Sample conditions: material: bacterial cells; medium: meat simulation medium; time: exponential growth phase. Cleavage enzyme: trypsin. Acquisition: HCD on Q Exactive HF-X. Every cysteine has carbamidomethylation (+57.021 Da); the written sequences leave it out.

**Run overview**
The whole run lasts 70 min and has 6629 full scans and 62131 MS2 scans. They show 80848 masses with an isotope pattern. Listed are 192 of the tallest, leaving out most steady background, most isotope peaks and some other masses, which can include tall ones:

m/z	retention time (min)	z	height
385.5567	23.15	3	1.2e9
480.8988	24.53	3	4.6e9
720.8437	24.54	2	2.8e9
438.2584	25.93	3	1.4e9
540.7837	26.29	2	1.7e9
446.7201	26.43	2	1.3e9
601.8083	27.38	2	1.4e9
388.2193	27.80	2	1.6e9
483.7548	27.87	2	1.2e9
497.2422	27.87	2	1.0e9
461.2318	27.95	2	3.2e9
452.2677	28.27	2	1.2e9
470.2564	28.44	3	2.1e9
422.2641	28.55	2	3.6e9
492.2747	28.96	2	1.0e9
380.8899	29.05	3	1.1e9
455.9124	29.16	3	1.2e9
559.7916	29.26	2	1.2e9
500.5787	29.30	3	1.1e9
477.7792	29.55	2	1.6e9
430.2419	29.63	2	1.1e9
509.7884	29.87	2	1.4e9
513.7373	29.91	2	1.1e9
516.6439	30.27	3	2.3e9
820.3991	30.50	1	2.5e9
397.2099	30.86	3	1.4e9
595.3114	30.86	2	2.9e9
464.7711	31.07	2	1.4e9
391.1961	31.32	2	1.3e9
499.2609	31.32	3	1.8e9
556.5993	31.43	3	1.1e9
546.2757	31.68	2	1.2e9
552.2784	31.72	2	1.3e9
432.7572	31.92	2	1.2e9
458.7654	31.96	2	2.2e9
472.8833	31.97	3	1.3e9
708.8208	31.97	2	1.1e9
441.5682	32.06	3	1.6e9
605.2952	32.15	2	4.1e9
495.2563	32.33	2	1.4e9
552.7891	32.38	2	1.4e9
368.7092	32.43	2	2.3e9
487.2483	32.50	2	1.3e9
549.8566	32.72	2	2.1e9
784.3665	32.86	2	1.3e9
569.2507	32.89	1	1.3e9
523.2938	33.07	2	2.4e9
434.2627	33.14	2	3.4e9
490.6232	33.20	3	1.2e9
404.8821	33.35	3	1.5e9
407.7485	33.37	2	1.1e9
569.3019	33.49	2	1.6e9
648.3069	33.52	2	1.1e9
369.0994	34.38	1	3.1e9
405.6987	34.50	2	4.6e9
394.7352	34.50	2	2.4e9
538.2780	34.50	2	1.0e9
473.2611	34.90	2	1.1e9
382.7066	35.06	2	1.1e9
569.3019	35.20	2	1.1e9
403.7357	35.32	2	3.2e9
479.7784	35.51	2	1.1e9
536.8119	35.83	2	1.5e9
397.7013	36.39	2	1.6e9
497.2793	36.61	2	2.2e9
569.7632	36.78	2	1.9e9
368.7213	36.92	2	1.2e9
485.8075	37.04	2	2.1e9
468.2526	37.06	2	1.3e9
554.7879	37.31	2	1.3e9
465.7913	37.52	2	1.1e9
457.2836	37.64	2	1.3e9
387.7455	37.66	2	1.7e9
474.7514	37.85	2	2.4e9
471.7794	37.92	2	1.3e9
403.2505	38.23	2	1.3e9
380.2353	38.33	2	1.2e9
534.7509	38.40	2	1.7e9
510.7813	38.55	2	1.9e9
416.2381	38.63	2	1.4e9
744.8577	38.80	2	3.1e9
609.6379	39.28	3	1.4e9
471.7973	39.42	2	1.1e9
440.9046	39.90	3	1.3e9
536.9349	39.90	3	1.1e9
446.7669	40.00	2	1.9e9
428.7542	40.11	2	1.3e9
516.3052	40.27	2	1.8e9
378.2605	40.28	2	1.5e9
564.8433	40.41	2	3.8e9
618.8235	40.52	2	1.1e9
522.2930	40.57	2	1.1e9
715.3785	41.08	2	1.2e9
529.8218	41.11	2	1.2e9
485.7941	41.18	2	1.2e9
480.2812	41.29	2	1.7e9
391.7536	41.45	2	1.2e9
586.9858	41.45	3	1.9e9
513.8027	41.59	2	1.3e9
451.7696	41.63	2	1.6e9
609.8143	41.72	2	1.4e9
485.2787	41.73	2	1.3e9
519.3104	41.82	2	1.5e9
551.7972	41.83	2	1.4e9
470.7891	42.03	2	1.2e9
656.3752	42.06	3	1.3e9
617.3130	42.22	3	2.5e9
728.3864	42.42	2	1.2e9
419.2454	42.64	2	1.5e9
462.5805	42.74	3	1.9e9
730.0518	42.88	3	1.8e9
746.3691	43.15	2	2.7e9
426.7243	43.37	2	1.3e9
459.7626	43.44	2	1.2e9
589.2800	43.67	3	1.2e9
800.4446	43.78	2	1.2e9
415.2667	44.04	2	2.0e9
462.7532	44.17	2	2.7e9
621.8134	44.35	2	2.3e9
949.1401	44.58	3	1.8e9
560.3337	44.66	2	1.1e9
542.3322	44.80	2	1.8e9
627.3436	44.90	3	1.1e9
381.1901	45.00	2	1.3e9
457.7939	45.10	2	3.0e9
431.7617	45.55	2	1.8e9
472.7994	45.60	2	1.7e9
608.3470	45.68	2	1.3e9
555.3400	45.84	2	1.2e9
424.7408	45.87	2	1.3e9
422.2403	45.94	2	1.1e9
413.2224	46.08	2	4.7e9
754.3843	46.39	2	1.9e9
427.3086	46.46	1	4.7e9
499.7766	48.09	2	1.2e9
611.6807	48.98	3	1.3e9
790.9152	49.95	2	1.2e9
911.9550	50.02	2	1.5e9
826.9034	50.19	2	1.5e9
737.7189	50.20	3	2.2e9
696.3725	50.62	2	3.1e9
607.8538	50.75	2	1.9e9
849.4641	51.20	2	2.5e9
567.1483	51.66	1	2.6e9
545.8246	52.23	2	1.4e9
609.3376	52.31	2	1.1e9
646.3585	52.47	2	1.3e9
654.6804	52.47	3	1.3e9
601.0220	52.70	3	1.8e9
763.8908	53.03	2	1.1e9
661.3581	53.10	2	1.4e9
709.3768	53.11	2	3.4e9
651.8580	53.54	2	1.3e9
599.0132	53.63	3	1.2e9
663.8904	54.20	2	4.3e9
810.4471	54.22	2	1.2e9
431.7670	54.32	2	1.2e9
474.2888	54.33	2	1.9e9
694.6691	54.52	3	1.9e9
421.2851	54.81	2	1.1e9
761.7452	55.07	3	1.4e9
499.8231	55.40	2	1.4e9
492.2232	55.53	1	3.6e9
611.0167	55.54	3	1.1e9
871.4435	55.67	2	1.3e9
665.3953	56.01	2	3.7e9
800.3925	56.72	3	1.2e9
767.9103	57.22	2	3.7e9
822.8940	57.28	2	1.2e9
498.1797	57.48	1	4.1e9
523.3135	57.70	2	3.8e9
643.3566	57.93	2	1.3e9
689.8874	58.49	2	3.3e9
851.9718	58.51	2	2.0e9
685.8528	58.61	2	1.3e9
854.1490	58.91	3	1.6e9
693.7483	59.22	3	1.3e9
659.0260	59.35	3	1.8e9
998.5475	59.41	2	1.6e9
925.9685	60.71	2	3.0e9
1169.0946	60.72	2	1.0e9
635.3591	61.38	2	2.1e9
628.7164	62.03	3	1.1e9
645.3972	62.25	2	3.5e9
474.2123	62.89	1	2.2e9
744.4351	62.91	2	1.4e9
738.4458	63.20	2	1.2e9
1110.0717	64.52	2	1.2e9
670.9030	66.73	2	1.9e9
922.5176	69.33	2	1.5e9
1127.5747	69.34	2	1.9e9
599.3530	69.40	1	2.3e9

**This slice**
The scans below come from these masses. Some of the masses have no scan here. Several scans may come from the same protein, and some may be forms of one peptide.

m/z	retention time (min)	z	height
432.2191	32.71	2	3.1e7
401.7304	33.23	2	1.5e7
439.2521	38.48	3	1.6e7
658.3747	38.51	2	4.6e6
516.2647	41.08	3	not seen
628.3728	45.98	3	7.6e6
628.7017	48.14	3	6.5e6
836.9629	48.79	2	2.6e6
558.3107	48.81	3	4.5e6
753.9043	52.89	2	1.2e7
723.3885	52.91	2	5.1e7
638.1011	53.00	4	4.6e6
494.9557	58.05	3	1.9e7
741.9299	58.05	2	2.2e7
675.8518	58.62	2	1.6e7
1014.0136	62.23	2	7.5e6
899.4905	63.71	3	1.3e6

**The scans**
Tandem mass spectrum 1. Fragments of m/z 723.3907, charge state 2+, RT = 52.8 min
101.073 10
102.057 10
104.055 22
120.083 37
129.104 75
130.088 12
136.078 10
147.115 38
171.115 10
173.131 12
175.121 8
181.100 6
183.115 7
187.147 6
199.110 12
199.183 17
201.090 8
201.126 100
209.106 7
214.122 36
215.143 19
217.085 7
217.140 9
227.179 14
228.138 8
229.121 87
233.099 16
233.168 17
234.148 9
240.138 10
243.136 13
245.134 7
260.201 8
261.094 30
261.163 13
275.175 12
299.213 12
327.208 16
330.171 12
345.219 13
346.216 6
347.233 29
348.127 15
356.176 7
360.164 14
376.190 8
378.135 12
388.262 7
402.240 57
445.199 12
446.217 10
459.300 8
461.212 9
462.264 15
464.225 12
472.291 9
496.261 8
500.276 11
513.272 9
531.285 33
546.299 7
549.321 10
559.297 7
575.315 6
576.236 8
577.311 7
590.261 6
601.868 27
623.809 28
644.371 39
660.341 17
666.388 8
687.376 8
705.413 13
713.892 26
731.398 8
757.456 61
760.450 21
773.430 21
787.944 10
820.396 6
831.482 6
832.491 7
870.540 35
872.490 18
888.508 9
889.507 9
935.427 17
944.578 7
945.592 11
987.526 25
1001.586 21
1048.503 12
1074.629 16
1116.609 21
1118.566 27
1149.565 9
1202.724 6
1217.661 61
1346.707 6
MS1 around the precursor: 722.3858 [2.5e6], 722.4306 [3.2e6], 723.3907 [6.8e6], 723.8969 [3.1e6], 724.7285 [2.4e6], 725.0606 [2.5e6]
Proposed sequence: VETDMILLEGPTK
Reliability: firm, 99%
Alternative assignments: none in contention
From: UDP-N-acetylglucosamine 1-carboxyvinyltransferase (murA, A0AAW9K6L0)
Ions assigned: 201.126 a2 | 229.121 b2 | 129.104 y1-H2O | 757.456 y7 | 1217.661 y11 | 402.240 y4 | 644.371 y6 | 147.115 y1 | 870.540 y8 | 531.285 y5 | 104.055 imm. M | 1001.586 y9 | 1116.609 y10 | 327.208 y3-H2O | 348.127 int. TDM | 360.164 int. DMI | 345.219 y3 | 330.171 b3 | 130.088 y1-NH3 | 445.199 b4 | 102.057 imm. E | 513.272 y5-H2O | 461.212 int. TDMI | 576.236 b5 | 1346.707 y12
Further peaks fit a co-eluting peptide: GGVIMDVINAEQAK/2 at m/z 722.89, with 214.122 b3 | 346.216 y3 | 546.299 y5 | 660.341 y6 | 773.430 y7 | 987.526 y9 | 1118.566 y10

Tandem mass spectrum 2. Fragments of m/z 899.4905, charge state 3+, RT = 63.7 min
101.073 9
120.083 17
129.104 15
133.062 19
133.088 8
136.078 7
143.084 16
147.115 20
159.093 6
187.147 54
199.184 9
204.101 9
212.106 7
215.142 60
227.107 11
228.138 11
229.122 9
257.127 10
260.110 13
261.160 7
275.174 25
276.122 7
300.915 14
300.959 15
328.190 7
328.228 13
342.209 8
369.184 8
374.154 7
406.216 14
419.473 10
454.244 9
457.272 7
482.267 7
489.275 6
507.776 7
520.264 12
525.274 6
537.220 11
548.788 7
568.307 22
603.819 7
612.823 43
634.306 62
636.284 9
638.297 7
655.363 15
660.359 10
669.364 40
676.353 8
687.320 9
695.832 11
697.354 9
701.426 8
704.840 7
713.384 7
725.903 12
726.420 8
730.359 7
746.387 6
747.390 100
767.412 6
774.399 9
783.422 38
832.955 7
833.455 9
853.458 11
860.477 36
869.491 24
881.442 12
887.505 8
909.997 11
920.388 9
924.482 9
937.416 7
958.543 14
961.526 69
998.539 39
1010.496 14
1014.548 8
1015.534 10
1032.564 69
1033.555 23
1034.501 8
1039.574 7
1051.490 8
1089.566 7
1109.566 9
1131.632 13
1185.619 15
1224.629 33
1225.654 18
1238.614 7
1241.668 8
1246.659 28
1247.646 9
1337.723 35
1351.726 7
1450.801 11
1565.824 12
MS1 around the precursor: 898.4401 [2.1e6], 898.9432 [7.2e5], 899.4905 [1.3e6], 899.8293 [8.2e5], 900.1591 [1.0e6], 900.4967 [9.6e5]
Proposed sequence: TIIENAAREPEIIDVATLLNNMGAK
Reliability: firm, 99%
Alternative assignments: none in contention
From: UDP-N-acetylglucosamine 1-carboxyvinyltransferase (murA, A0AAW9K6L0)
Ions assigned: 747.390 y7 | 961.526 y9 | 1032.564 y10 | 634.306 y6 | 215.142 b2 | 187.147 a2 | 612.823 b11++ | 669.364 b12++ | 998.539 b9 | 783.422 b14++ | 860.477 y8 | 1337.723 b12 | 1224.629 b11 | 1246.659 y12 | 275.174 y3 | 869.491 b8 | 568.307 int. PEIID | 147.115 y1 | 143.084 int. AA | 129.104 y1-H2O | 406.216 y4 | 260.110 int. MGA | 1131.632 y11 | 328.228 b3 | 1565.824 b14 | 725.903 b13++ | 520.264 y5 | 227.107 int. EP | 1450.801 b13 | 909.997 b17-H2O++ | 228.138 int. LN | 257.127 int. NAA | 1015.534 y10-NH3 | 660.359 b12-H2O++ | 229.122 int. ID | 833.455 b15++ iso1 | 454.244 int. AREP | 1014.548 y10-H2O | 1241.668 y23++ | 342.209 int. IID | 832.955 b15++ | 603.819 b11-H2O++ | 730.359 y7-NH3 | 457.272 b4 | 374.154 int. NMGA | 713.384 b7 | 507.776 y10-H2O++ | 328.190 int. IDV

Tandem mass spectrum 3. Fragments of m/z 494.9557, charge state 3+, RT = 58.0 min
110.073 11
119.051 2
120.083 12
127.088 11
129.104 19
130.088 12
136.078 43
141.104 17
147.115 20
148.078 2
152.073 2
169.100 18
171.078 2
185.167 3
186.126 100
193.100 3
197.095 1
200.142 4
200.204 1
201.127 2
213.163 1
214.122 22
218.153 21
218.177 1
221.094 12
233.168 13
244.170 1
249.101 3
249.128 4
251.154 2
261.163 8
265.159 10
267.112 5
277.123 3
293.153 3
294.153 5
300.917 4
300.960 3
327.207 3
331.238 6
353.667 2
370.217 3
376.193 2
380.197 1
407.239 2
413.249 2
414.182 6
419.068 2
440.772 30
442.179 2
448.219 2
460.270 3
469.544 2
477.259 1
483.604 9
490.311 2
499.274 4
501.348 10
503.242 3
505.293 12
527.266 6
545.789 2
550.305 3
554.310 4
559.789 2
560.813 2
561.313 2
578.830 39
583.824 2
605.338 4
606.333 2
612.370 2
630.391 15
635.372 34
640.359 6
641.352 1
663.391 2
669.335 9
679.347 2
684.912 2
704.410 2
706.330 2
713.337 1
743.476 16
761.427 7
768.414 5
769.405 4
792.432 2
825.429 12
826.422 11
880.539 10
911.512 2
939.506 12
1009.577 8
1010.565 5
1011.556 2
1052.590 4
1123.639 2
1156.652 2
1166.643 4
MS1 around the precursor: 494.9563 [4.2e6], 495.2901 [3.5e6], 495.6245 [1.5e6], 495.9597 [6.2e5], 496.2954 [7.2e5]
Proposed sequence: NVIFEHLEGLIAK
Reliability: firm, 99%
Alternative assignments: none in contention
From: UDP-N-acetylglucosamine 1-carboxyvinyltransferase (murA, A0AAW9K6L0)
Ions assigned: 186.126 a2 | 578.830 y10++ | 635.372 y11++ | 440.772 y8++ | 214.122 b2 | 218.153 y2 | 147.115 y1 | 129.104 y1-H2O | 743.476 y7 | 630.391 y6 | 233.168 int. IF-CO | 120.083 imm. F | 505.293 y9++ | 130.088 y1-NH3 | 110.073 imm. H | 501.348 y5 | 880.539 y8 | 1009.577 y9 | 261.163 int. IF | 527.266 int. IFEH | 331.238 y3 | 414.182 int. FEH | 267.112 int. EH | 200.142 y2-H2O | 249.128 int. FE-CO | 185.167 int. VI-CO | 249.101 int. EH-H2O | 277.123 int. FE | 327.207 b3 | 251.154 int. HL | 1156.652 y10 | 201.127 y2-NH3 | 684.912 y12++ | 197.095 b2-NH3 | 380.197 int. EHL | 213.163 int. VI

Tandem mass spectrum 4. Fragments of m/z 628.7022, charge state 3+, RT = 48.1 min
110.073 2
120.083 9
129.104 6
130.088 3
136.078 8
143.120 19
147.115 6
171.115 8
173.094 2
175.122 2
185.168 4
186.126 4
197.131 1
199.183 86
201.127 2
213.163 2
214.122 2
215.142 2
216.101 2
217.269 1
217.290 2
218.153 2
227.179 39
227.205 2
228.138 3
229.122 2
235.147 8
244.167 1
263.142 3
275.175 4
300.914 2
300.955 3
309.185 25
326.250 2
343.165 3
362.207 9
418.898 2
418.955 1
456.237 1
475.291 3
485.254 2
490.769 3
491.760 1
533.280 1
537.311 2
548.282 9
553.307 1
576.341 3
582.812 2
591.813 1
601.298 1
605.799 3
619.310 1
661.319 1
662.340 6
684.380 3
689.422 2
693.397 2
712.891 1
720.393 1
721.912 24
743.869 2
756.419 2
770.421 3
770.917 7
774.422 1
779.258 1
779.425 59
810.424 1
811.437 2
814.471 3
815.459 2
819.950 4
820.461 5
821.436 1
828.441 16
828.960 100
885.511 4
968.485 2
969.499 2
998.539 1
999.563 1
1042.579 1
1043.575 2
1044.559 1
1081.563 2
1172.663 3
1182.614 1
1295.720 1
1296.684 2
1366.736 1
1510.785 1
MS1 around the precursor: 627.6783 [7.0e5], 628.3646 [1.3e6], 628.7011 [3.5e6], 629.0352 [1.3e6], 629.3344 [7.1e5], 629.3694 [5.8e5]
Proposed sequence: LIVN[Deamidated]GGRPLSGEITISGAK selected as M+1
Reliability: good, 90%
Alternative assignments: none in contention
From: UDP-N-acetylglucosamine 1-carboxyvinyltransferase (murA, A0AAW9K6L0)
Ions assigned: 828.960 y17++ | 199.183 a2 | 779.425 y16++ | 227.179 b2 | 721.912 y15++ | 362.207 y4 | 770.917 y16-NH3++ | 147.115 y1 | 129.104 y1-H2O | 819.950 y17-H2O++ | 275.175 y3 | 885.511 y18++ | 185.168 int. IV-CO | 130.088 y1-NH3 | 576.341 y6 | 770.421 y16-H2O++ | 1172.663 y12 | 475.291 y5 | 689.422 y7 | 326.250 b3 | 537.311 b6-H2O | 201.127 y2-NH3 | 213.163 int. IV | 218.153 y2 | 215.142 int. IT | 693.397 y14++ | 173.094 y4-NH3++ | 216.101 int. SGA | 197.131 int. IT-H2O

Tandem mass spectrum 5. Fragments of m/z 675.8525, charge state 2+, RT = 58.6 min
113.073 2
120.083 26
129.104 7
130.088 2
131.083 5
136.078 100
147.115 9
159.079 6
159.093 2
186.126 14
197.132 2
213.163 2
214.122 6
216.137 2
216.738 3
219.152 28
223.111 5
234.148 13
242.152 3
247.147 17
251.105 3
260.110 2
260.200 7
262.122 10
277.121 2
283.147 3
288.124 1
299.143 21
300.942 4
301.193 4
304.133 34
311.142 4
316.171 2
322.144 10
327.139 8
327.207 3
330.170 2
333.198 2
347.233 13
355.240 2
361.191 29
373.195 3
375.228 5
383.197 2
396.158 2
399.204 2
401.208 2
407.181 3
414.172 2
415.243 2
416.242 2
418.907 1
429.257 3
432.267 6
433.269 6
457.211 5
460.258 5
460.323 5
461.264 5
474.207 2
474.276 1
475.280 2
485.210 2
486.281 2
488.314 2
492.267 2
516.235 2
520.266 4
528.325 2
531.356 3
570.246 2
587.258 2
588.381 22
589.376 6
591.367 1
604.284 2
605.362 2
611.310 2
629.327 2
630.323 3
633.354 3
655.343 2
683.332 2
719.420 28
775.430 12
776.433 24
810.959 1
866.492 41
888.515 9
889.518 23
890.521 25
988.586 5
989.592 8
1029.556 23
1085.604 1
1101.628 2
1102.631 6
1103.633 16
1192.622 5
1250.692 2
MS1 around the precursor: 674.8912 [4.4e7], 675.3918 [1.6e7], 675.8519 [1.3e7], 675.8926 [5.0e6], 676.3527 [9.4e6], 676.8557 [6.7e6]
Proposed sequence: ASYYFMGALLSK
Reliability: firm, 99%
Alternative assignments: none in contention
From: UDP-N-acetylglucosamine 1-carboxyvinyltransferase (murA, A0AAW9K6L0)
Ions assigned: 136.078 imm. Y | 866.492 y8 | 304.133 b3-H2O | 719.420 y7 | 120.083 imm. F | 1029.556 y9 | 588.381 y6 | 299.143 int. YY-CO | 234.148 y2 | 347.233 y3 | 322.144 b3 | 147.115 y1 | 327.139 int. YY | 129.104 y1-H2O | 159.079 b2 | 223.111 int. SY-CO | 460.323 y4 | 457.211 a4 | 131.083 a2 | 1192.622 y10 | 311.142 int. YF | 283.147 int. YF-CO | 242.152 int. GAL | 531.356 y5 | 373.195 int. MGAL | 251.105 int. SY | 407.181 int. FMGA | 414.172 int. SYY | 485.210 b4 | 474.207 int. YYF | 260.110 int. MGA | 130.088 y1-NH3 | 355.240 int. GALL | 396.158 int. SYY-H2O | 216.137 y2-H2O
Further peaks fit a co-eluting peptide: VFNVLGETIDLK/2 at m/z 674.39, with 247.147 b2 | 260.200 y2 | 361.191 b3 | 375.228 y3 | 460.258 b4 | 488.314 y4 | 775.430 y7 | 888.515 y8 | 1101.628 y10

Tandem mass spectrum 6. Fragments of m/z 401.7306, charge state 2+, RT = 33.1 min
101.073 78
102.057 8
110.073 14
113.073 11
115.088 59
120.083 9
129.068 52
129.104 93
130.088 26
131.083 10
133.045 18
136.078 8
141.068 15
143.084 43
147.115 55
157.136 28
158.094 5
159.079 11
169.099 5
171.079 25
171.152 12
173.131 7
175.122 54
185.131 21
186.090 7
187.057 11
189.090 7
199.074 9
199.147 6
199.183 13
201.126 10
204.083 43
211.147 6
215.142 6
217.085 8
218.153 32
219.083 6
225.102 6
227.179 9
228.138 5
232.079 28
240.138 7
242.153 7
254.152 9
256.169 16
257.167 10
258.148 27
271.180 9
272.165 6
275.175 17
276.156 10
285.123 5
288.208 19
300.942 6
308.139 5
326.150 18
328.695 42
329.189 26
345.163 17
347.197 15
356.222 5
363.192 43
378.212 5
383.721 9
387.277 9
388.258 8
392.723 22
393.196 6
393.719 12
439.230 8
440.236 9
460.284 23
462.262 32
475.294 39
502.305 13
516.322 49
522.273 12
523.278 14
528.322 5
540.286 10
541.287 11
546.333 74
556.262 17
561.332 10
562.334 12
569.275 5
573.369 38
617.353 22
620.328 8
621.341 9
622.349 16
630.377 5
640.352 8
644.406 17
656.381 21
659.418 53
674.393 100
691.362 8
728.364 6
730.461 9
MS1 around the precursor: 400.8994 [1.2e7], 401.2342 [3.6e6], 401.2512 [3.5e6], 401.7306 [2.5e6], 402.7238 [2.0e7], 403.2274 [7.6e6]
Proposed sequence: GAGTDIIR
Reliability: tentative, 55%
Alternative assignments: none in contention
From: UDP-N-acetylglucosamine 1-carboxyvinyltransferase (murA, A0AAW9K6L0), if the peptide is right
Ions assigned: 674.393 y6 | 101.073 a2 | 175.122 y1 | 129.068 b2 | 516.322 y4 | 328.695 y6-H2O++ | 329.189 y6-NH3++ | 392.723 p-H2O++ | 656.381 y6-H2O | 288.208 y2 | 271.180 y2-NH3 | 186.090 b3 | 158.094 a3
Further peaks fit a co-eluting peptide: AALASLQK/2 at m/z 401.25, with 143.084 b2 | 147.115 y1 | 256.169 b3 | 275.175 y2 | 388.258 y3 | 475.294 y4 | 546.333 y5 | 659.418 y6 | 730.461 y7

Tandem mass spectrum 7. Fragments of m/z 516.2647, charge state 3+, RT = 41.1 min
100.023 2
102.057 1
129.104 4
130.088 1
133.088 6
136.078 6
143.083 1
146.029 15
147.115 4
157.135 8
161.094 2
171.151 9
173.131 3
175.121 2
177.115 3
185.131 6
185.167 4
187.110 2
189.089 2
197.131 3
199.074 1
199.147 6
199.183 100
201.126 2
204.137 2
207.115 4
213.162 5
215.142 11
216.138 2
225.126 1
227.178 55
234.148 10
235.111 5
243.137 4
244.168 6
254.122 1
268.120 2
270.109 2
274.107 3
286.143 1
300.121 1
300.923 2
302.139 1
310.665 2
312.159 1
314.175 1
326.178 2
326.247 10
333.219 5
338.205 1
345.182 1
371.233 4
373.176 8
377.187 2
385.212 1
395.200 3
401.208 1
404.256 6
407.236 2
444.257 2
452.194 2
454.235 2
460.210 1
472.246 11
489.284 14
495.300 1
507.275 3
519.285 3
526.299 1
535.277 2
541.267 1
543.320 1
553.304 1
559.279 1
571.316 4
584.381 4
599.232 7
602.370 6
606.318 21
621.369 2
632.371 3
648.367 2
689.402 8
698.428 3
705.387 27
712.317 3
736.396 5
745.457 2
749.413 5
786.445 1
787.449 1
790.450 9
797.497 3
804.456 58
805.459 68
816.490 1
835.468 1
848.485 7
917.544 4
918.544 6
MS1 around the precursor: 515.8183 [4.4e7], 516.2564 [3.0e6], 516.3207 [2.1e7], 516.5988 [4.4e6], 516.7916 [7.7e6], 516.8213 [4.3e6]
Proposed sequence: AHGEGM[Oxidation]IVDTIYPK
Reliability: good, 90%
Alternative assignments: none in contention
From: UDP-N-acetylglucosamine 1-carboxyvinyltransferase (murA, A0AAW9K6L0)
Ions assigned: 599.232 b6 | 244.168 y2 | 136.078 imm. Y | 736.396 y6 | 147.115 y1 | 129.104 y1-H2O | 712.317 b7 | 407.236 y3 | 621.369 y5 | 452.194 b5 | 835.468 y7 | 300.121 b6++ | 102.057 imm. E | 130.088 y1-NH3
Further peaks fit a co-eluting peptide: IIVVSDAVSK/2 at m/z 515.82, with 227.178 b2 | 234.148 y2 | 326.247 b3 | 333.219 y3 | 404.256 y4 | 519.285 y5 | 606.318 y6 | 705.387 y7 | 804.456 y8 | 917.544 y9

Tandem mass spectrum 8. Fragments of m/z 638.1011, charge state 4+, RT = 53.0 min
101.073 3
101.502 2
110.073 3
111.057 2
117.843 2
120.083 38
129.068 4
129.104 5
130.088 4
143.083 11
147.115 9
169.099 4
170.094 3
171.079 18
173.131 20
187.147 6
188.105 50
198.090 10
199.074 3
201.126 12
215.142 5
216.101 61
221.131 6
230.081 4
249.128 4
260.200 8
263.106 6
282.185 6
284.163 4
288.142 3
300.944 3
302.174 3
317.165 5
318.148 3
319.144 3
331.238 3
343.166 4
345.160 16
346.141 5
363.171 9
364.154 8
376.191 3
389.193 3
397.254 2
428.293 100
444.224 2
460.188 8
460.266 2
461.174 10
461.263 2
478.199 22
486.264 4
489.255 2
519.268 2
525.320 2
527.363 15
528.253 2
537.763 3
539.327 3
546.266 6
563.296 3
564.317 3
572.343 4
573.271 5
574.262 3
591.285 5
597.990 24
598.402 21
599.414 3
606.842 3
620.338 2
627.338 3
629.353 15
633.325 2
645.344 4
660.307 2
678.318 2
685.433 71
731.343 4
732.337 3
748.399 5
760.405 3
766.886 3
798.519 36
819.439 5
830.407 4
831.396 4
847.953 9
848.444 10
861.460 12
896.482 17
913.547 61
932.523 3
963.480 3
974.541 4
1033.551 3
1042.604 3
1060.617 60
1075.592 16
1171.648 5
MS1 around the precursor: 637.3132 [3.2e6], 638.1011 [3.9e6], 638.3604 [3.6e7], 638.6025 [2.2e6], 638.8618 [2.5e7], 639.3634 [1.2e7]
Proposed sequence: FGQGVVGLPGGCFLGPRPIDQHLK
Reliability: good, 90%
Alternative assignments: none in contention
From: UDP-N-acetylglucosamine 1-carboxyvinyltransferase (murA, A0AAW9K6L0)
Ions assigned: 120.083 imm. F | 597.990 y16+++ | 896.482 y16++ | 847.953 y15++ | 147.115 y1 | 260.200 y2 | 819.439 y14++ | 129.104 y1-H2O | 645.344 b7 | 130.088 y1-NH3 | 627.338 b7-H2O | 110.073 imm. H | 101.073 imm. Q | 525.320 y4 | 489.255 b5
Further peaks fit a co-eluting peptide: TVTITLQWDAK/2 at m/z 638.36, with 201.126 b2 | 302.174 b3 | 760.405 y6 | 861.460 y7 | 974.541 y8 | 1075.592 y9

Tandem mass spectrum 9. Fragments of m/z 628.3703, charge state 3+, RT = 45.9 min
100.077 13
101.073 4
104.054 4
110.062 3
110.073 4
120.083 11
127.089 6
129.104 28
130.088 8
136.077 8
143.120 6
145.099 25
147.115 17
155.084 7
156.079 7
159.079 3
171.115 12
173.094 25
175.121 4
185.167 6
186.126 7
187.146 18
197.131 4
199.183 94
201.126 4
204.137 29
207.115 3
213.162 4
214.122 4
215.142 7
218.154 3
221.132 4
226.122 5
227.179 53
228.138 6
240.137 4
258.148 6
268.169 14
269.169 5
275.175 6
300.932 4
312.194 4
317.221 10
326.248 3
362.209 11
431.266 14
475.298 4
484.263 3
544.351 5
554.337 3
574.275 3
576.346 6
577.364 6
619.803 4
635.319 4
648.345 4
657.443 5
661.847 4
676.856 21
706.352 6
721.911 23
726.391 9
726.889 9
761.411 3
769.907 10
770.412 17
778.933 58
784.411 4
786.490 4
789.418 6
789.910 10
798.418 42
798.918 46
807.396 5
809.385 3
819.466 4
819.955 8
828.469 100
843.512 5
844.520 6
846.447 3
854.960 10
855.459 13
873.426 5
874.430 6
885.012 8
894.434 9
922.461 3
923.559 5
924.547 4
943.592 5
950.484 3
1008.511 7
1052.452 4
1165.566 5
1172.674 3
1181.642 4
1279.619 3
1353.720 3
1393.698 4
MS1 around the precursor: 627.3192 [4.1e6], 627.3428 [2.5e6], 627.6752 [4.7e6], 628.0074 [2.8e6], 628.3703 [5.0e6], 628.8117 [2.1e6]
Proposed sequence: LIVNGGRPLSGEITISGAK selected as M+1
Reliability: firm, 99%
Alternative assignments: none in contention
From: UDP-N-acetylglucosamine 1-carboxyvinyltransferase (murA, A0AAW9K6L0)
Ions assigned: 828.469 y17++ | 199.183 a2 | 778.933 y16++ | 227.179 b2 | 129.104 y1-H2O | 173.094 y4-NH3++ | 721.911 y15++ | 187.146 int. IT-CO | 147.115 y1 | 362.209 y4 | 819.955 y17-NH3++ | 885.012 y18++ | 130.088 y1-NH3 | 186.126 int. VN-CO | 215.142 int. IT | 185.167 int. IV-CO | 275.175 y3 | 576.346 y6 | 258.148 y3-NH3 | 201.126 y2-NH3 | 475.298 y5 | 214.122 int. VN | 197.131 int. IT-H2O | 819.466 y17-H2O++ | 213.162 int. IV | 326.248 b3 | 1172.674 y12 | 554.337 b6 | 218.154 y2

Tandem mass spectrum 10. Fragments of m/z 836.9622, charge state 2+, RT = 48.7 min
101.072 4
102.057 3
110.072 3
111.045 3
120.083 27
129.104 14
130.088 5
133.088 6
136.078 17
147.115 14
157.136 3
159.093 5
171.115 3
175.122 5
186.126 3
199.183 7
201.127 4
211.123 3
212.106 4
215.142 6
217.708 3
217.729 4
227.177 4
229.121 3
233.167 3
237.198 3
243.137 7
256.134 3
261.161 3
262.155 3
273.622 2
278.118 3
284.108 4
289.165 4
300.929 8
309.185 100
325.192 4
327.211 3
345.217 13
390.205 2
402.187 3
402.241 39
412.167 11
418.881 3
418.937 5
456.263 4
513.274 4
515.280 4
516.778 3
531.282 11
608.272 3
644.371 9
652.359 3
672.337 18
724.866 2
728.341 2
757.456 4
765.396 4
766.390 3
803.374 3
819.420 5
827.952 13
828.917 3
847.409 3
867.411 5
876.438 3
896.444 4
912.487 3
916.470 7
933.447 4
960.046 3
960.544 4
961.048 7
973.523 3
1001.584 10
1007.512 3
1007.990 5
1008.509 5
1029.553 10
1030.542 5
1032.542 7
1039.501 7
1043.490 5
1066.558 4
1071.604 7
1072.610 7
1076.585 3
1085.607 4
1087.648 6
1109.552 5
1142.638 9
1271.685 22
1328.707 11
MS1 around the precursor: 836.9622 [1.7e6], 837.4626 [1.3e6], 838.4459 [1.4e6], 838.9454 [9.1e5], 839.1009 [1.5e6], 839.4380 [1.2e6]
Against scan 1, this peptide measures about 227.14 Da heavier. Recurring here: that scan's y1, y3, y4, y5, y6, y7 and y9. Shifted by that mass: scan 1's b2 to 456.263 (b4 here), b4 to 672.337 (b6 here), b5 to 803.374 (b7 here).
Proposed sequence: ARVETDMILLEGPTK
Reliability: firm, 99%
Alternative assignments: none in contention
From: UDP-N-acetylglucosamine 1-carboxyvinyltransferase (murA, A0AAW9K6L0)
Ions assigned: 402.241 y4 | 1271.685 b11 | 672.337 b6 | 147.115 y1 | 129.104 y1-H2O | 827.952 p-H2O++ | 345.217 y3 | 1328.707 b12 | 531.282 y5 | 1001.584 y9 | 1029.553 b9 | 1142.638 b10 | 644.371 y6 | 916.470 b8 | 130.088 y1-NH3 | 757.456 y7 | 515.280 b9++ | 456.263 b4 | 513.274 y5-H2O | 102.057 imm. E | 256.134 int. GPT | 211.123 b2-NH3 | 803.374 b7 | 327.211 y3-H2O

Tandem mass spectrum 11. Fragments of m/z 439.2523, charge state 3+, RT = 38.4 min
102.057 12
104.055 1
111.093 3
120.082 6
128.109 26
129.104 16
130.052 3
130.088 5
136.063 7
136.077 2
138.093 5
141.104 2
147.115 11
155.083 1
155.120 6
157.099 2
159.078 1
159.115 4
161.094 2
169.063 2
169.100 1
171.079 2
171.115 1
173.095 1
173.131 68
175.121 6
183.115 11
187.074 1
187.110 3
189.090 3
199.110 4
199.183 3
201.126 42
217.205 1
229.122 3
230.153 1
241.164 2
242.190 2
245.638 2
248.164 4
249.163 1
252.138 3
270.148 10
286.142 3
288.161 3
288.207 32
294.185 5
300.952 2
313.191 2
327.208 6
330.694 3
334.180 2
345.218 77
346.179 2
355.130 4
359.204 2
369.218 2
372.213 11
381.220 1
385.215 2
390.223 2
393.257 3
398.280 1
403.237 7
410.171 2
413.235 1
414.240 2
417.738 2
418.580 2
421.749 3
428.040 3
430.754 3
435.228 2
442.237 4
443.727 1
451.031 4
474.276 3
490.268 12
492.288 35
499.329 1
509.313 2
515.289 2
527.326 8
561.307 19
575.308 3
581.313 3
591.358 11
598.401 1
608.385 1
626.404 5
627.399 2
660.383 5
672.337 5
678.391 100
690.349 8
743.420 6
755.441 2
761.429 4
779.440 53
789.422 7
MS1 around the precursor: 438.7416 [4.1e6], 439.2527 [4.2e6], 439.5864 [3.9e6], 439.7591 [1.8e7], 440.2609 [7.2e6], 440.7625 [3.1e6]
Proposed sequence: LKGVEVEASDLR
Reliability: firm, 99%
Alternative assignments: none in contention
From: UDP-N-acetylglucosamine 1-carboxyvinyltransferase (murA, A0AAW9K6L0)
Ions assigned: 288.207 y2 | 561.307 y5 | 490.268 y4 | 102.057 imm. E | 527.326 b5 | 690.349 y6 | 403.237 y3 | 789.422 y7 | 175.121 y1 | 672.337 y6-H2O | 755.441 b7 | 141.104 b3-H2O++ | 242.190 b2 | 369.218 b7-H2O++ | 509.313 b5-H2O | 245.638 y4++ | 608.385 b6-H2O | 499.329 a5 | 398.280 b4
Further peaks fit a co-eluting peptide: VTSVFPTK/2 at m/z 439.76, with 147.115 y1 | 201.126 b2 | 248.164 y2 | 288.161 b3 | 345.218 y3 | 492.288 y4 | 591.358 y5 | 678.391 y6 | 779.440 y7

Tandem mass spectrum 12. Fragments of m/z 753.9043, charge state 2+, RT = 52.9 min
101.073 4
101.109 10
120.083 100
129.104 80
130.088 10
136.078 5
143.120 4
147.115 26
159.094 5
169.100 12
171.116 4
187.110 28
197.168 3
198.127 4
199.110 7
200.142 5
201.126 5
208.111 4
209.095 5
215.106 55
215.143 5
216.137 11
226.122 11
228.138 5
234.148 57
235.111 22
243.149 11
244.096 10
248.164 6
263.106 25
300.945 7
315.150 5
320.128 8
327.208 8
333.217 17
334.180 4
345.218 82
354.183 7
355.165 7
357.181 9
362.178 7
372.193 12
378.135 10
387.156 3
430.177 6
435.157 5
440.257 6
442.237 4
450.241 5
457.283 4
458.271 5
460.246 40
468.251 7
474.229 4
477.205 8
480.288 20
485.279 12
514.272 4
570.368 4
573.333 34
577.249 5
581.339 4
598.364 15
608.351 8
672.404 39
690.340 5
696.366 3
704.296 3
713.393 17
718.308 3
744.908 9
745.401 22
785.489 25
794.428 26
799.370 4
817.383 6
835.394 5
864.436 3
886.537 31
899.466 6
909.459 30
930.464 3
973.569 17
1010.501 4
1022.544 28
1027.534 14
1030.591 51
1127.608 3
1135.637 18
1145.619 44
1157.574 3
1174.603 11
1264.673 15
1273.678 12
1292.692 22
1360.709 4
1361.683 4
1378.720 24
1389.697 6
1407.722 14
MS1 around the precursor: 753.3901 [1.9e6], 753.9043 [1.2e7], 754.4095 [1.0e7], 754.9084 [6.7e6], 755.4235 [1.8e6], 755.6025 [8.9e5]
Proposed sequence: VDFDGSTLVIDPTK
Reliability: good, 90%
Alternative assignments: none in contention
From: UDP-N-acetylglucosamine 1-carboxyvinyltransferase (murA, A0AAW9K6L0)
Ions assigned: 120.083 imm. F | 345.218 y3 | 129.104 y1-H2O | 215.106 b2 | 1030.591 y10 | 1145.619 y11 | 460.246 y4 | 672.404 y6 | 573.333 y5 | 886.537 y8 | 187.110 a2 | 147.115 y1 | 263.106 int. DF | 785.489 y7 | 1292.692 y12 | 235.111 int. DF-CO | 973.569 y9 | 1407.722 y13 | 130.088 y1-NH3 | 378.135 int. DFD | 101.109 imm. K | 477.205 b4 | 327.208 y3-H2O | 320.128 int. FDG | 362.178 b3 | 199.110 int. PT | 1389.697 y13-H2O | 817.383 b8-H2O | 248.164 y2 | 835.394 b8 | 435.157 int. DFDG | 215.143 int. TL | 442.237 y4-H2O | 171.116 int. PT-CO | 334.180 a3 | 1127.608 y11-H2O | 704.296 b7-H2O

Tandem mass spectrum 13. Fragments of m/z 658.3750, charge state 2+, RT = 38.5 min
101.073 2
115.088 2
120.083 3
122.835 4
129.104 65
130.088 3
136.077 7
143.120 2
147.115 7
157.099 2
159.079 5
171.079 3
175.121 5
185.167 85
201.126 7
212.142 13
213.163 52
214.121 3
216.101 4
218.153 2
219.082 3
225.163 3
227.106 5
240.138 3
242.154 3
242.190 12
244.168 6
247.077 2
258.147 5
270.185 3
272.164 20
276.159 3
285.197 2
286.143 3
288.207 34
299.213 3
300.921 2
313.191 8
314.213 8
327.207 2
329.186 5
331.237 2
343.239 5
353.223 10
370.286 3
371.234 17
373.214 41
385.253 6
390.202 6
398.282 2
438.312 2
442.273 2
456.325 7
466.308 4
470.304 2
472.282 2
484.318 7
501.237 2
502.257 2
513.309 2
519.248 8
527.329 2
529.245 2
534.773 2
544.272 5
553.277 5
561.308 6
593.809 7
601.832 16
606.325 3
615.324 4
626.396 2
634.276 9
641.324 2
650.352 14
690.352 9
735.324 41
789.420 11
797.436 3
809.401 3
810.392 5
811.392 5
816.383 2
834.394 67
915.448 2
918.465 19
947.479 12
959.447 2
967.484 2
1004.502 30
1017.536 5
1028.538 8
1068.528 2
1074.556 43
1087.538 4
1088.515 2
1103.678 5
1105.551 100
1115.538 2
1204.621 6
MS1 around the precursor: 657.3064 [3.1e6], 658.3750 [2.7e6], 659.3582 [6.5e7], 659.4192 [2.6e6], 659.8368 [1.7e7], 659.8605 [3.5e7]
Same neutral mass as scan 11, at another charge and at about the same time. Shared peaks include scan 11's b2, b4, b5, y1, y2, y5, y6 and y7.
Proposed sequence: LKGVEVEASDLR
Reliability: firm, 99%
Alternative assignments: none in contention
From: UDP-N-acetylglucosamine 1-carboxyvinyltransferase (murA, A0AAW9K6L0)
Ions assigned: 1074.556 y10 | 288.207 y2 | 918.465 y8 | 601.832 y11++ | 242.190 b2 | 789.420 y7 | 690.352 y6 | 1028.538 b10 | 561.308 y5 | 175.121 y1 | 1017.536 y9 | 370.286 a4 | 299.213 b3 | 225.163 b2-NH3 | 626.396 b6 | 527.329 b5 | 398.282 b4
Further peaks fit a co-eluting peptide: IVTGIVTDENEK/2 at m/z 659.36, with 147.115 y1 | 213.163 b2 | 276.159 y2 | 314.213 b3 | 371.234 b4 | 390.202 y3 | 484.318 b5 | 519.248 y4 | 634.276 y5 | 735.324 y6 | 834.394 y7 | 947.479 y8 | 1004.502 y9 | 1105.551 y10 | 1204.621 y11

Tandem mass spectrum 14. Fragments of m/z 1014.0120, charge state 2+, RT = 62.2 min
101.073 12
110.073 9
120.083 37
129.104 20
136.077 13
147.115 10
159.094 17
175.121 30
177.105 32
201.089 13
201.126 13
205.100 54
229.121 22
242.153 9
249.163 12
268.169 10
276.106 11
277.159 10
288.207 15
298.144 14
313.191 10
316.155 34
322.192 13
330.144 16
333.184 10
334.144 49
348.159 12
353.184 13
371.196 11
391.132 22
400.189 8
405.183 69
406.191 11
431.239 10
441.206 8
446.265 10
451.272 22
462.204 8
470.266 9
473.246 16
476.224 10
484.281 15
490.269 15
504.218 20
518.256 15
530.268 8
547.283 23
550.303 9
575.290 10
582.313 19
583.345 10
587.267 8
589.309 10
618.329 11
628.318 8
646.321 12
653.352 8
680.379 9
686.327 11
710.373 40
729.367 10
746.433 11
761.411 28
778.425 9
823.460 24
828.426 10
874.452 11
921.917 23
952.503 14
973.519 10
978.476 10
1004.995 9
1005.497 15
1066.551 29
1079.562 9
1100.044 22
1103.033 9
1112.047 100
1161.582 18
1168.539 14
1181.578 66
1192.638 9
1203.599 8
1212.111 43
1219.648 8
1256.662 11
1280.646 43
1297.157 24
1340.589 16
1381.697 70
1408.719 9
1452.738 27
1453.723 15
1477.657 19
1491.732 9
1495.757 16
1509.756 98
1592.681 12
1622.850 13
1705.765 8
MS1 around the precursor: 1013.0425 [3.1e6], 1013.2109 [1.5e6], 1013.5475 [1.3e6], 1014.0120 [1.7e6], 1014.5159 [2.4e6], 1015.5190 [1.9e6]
Proposed sequence: GFEALGATVDNELGAMYLR
Reliability: firm, 99%
Alternative assignments: none in contention
From: UDP-N-acetylglucosamine 1-carboxyvinyltransferase (murA, A0AAW9K6L0)
Ions assigned: 1509.756 y14 | 1381.697 y12 | 405.183 b4 | 1181.578 y10 | 205.100 b2 | 334.144 b3 | 1280.646 y11 | 710.373 y6 | 120.083 imm. F | 316.155 int. TVD | 177.105 a2 | 175.121 y1 | 1066.551 y9 | 1452.738 y13 | 823.460 y7 | 451.272 y3 | 582.313 y4 | 1005.497 p-NH3++ | 288.207 y2 | 952.503 y8 | 298.144 int. TVD-H2O | 1622.850 y15 | 136.077 imm. Y | 201.089 int. EA | 201.126 int. TV | 348.159 int. FEA | 249.163 int. YL-CO | 371.196 int. EALG | 729.367 b8-H2O | 575.290 b6 | 313.191 int. ALGA | 277.159 int. YL | 242.153 int. ALG | 1491.732 y14-H2O | 628.318 b7-H2O | 653.352 y5

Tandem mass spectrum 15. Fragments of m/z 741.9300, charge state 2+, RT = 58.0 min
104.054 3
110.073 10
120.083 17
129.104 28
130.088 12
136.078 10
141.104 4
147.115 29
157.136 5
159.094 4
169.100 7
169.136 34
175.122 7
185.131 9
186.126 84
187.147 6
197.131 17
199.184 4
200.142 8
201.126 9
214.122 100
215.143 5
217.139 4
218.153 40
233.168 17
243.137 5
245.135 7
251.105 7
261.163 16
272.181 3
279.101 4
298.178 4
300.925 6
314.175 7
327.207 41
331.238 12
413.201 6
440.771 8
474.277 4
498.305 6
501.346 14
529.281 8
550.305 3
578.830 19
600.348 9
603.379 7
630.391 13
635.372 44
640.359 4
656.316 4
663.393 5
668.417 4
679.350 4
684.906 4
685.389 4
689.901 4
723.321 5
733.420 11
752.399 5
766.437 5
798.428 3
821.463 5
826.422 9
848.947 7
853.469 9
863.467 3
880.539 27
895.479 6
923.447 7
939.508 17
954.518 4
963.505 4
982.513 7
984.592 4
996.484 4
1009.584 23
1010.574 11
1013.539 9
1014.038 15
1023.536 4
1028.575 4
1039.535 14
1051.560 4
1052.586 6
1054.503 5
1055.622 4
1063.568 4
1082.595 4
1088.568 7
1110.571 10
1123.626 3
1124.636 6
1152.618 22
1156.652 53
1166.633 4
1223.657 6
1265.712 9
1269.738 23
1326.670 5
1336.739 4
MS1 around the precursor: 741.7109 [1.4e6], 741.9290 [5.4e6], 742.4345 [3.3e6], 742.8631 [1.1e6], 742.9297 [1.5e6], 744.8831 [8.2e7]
The same neutral mass as scan 3, in a different charge state and at about the same time. Shared peaks include scan 3's y6, y8, y8++, y9, y10, y10++, y11++ and y12++.
Proposed sequence: NVIFEHLEGLIAK
Reliability: firm, 99%
Alternative assignments: none in contention
From: UDP-N-acetylglucosamine 1-carboxyvinyltransferase (murA, A0AAW9K6L0)
Ions assigned: 214.122 b2 | 186.126 a2 | 1156.652 y10 | 635.372 y11++ | 327.207 b3 | 218.153 y2 | 147.115 y1 | 129.104 y1-H2O | 880.539 y8 | 1269.738 y11 | 1009.584 y9 | 1152.618 b10 | 578.830 y10++ | 120.083 imm. F | 233.168 int. IF-CO | 261.163 int. IF | 501.346 y5 | 1039.535 b9 | 630.391 y6 | 331.238 y3 | 130.088 y1-NH3 | 733.420 p-NH3++ | 110.073 imm. H | 201.126 y2-NH3 | 185.131 int. IA | 853.469 b7 | 1265.712 b11 | 200.142 y2-H2O | 440.771 y8++ | 982.513 b8 | 243.137 int. LE | 215.143 int. LE-CO | 157.136 int. IA-CO | 954.518 a8 | 1336.739 b12 | 474.277 b4 | 684.906 y12++

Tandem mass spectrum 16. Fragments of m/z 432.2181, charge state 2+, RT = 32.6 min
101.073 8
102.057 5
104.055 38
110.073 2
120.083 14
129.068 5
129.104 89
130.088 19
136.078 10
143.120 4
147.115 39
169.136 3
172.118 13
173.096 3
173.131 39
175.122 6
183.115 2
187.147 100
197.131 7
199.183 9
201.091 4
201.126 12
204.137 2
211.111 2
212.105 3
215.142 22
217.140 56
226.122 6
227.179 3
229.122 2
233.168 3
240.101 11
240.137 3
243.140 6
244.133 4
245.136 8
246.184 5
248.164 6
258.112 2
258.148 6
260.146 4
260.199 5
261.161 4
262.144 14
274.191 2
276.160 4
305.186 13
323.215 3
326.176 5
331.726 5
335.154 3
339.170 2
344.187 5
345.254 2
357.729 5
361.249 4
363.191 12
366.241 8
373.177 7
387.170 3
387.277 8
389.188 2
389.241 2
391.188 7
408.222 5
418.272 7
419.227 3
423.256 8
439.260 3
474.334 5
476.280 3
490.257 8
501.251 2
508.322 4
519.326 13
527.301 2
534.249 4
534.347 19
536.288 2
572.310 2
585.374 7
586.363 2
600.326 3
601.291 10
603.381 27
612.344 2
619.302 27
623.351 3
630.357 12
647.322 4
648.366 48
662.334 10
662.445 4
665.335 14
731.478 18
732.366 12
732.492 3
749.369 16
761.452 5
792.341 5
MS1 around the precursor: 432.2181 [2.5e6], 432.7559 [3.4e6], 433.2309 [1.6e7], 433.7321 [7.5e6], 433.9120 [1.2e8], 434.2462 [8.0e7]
Proposed sequence: MIEVEDK
Reliability: firm, 99%
Alternative assignments: none in contention
From: UDP-N-acetylglucosamine 1-carboxyvinyltransferase (murA, A0AAW9K6L0)
Ions assigned: 129.104 y1-H2O | 217.140 a2 | 147.115 y1 | 104.055 imm. M | 619.302 y5 | 130.088 y1-NH3 | 262.144 y2 | 601.291 y5-H2O | 245.136 b2 | 490.257 y4 | 373.177 y3-H2O | 391.188 y3 | 102.057 imm. E | 244.133 y2-H2O
Further peaks fit a co-eluting peptide: TLETIGTK/2 at m/z 431.75, with 215.142 b2 | 248.164 y2 | 305.186 y3 | 344.187 b3 | 418.272 y4 | 648.366 y6 | 761.452 y7

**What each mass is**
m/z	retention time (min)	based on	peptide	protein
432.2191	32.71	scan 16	MIEVEDK	murA
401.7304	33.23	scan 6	GAGTDIIR (uncertain)	murA, if the peptide is right
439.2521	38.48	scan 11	LKGVEVEASDLR	murA
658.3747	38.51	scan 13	LKGVEVEASDLR	murA
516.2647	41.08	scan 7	AHGEGM[Oxidation]IVDTIYPK	murA
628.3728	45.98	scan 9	LIVNGGRPLSGEITISGAK selected as M+1	murA
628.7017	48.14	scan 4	LIVN[Deamidated]GGRPLSGEITISGAK selected as M+1	murA
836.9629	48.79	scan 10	ARVETDMILLEGPTK	murA
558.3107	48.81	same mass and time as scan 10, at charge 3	ARVETDMILLEGPTK	murA
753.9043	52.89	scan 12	VDFDGSTLVIDPTK	murA
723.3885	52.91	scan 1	VETDMILLEGPTK	murA
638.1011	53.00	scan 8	FGQGVVGLPGGCFLGPRPIDQHLK	murA
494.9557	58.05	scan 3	NVIFEHLEGLIAK	murA
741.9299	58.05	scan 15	NVIFEHLEGLIAK	murA
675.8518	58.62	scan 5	ASYYFMGALLSK	murA
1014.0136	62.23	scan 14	GFEALGATVDNELGAMYLR	murA
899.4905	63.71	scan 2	TIIENAAREPEIIDVATLLNNMGAK	murA

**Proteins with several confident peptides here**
- Scans 1, 2, 3, 4, 5, 7, 8, 9, 10, 11, 12, 13, 14, 15 and 16: 12 peptides of UDP-N-acetylglucosamine 1-carboxyvinyltransferase (murA, A0AAW9K6L0). These scans cover residues 4-22, 64-77, 93-147, 182-206, 255-267, 318-331, 346-372 and 416-422 of its 422 residues. Scan 6 may belong here too.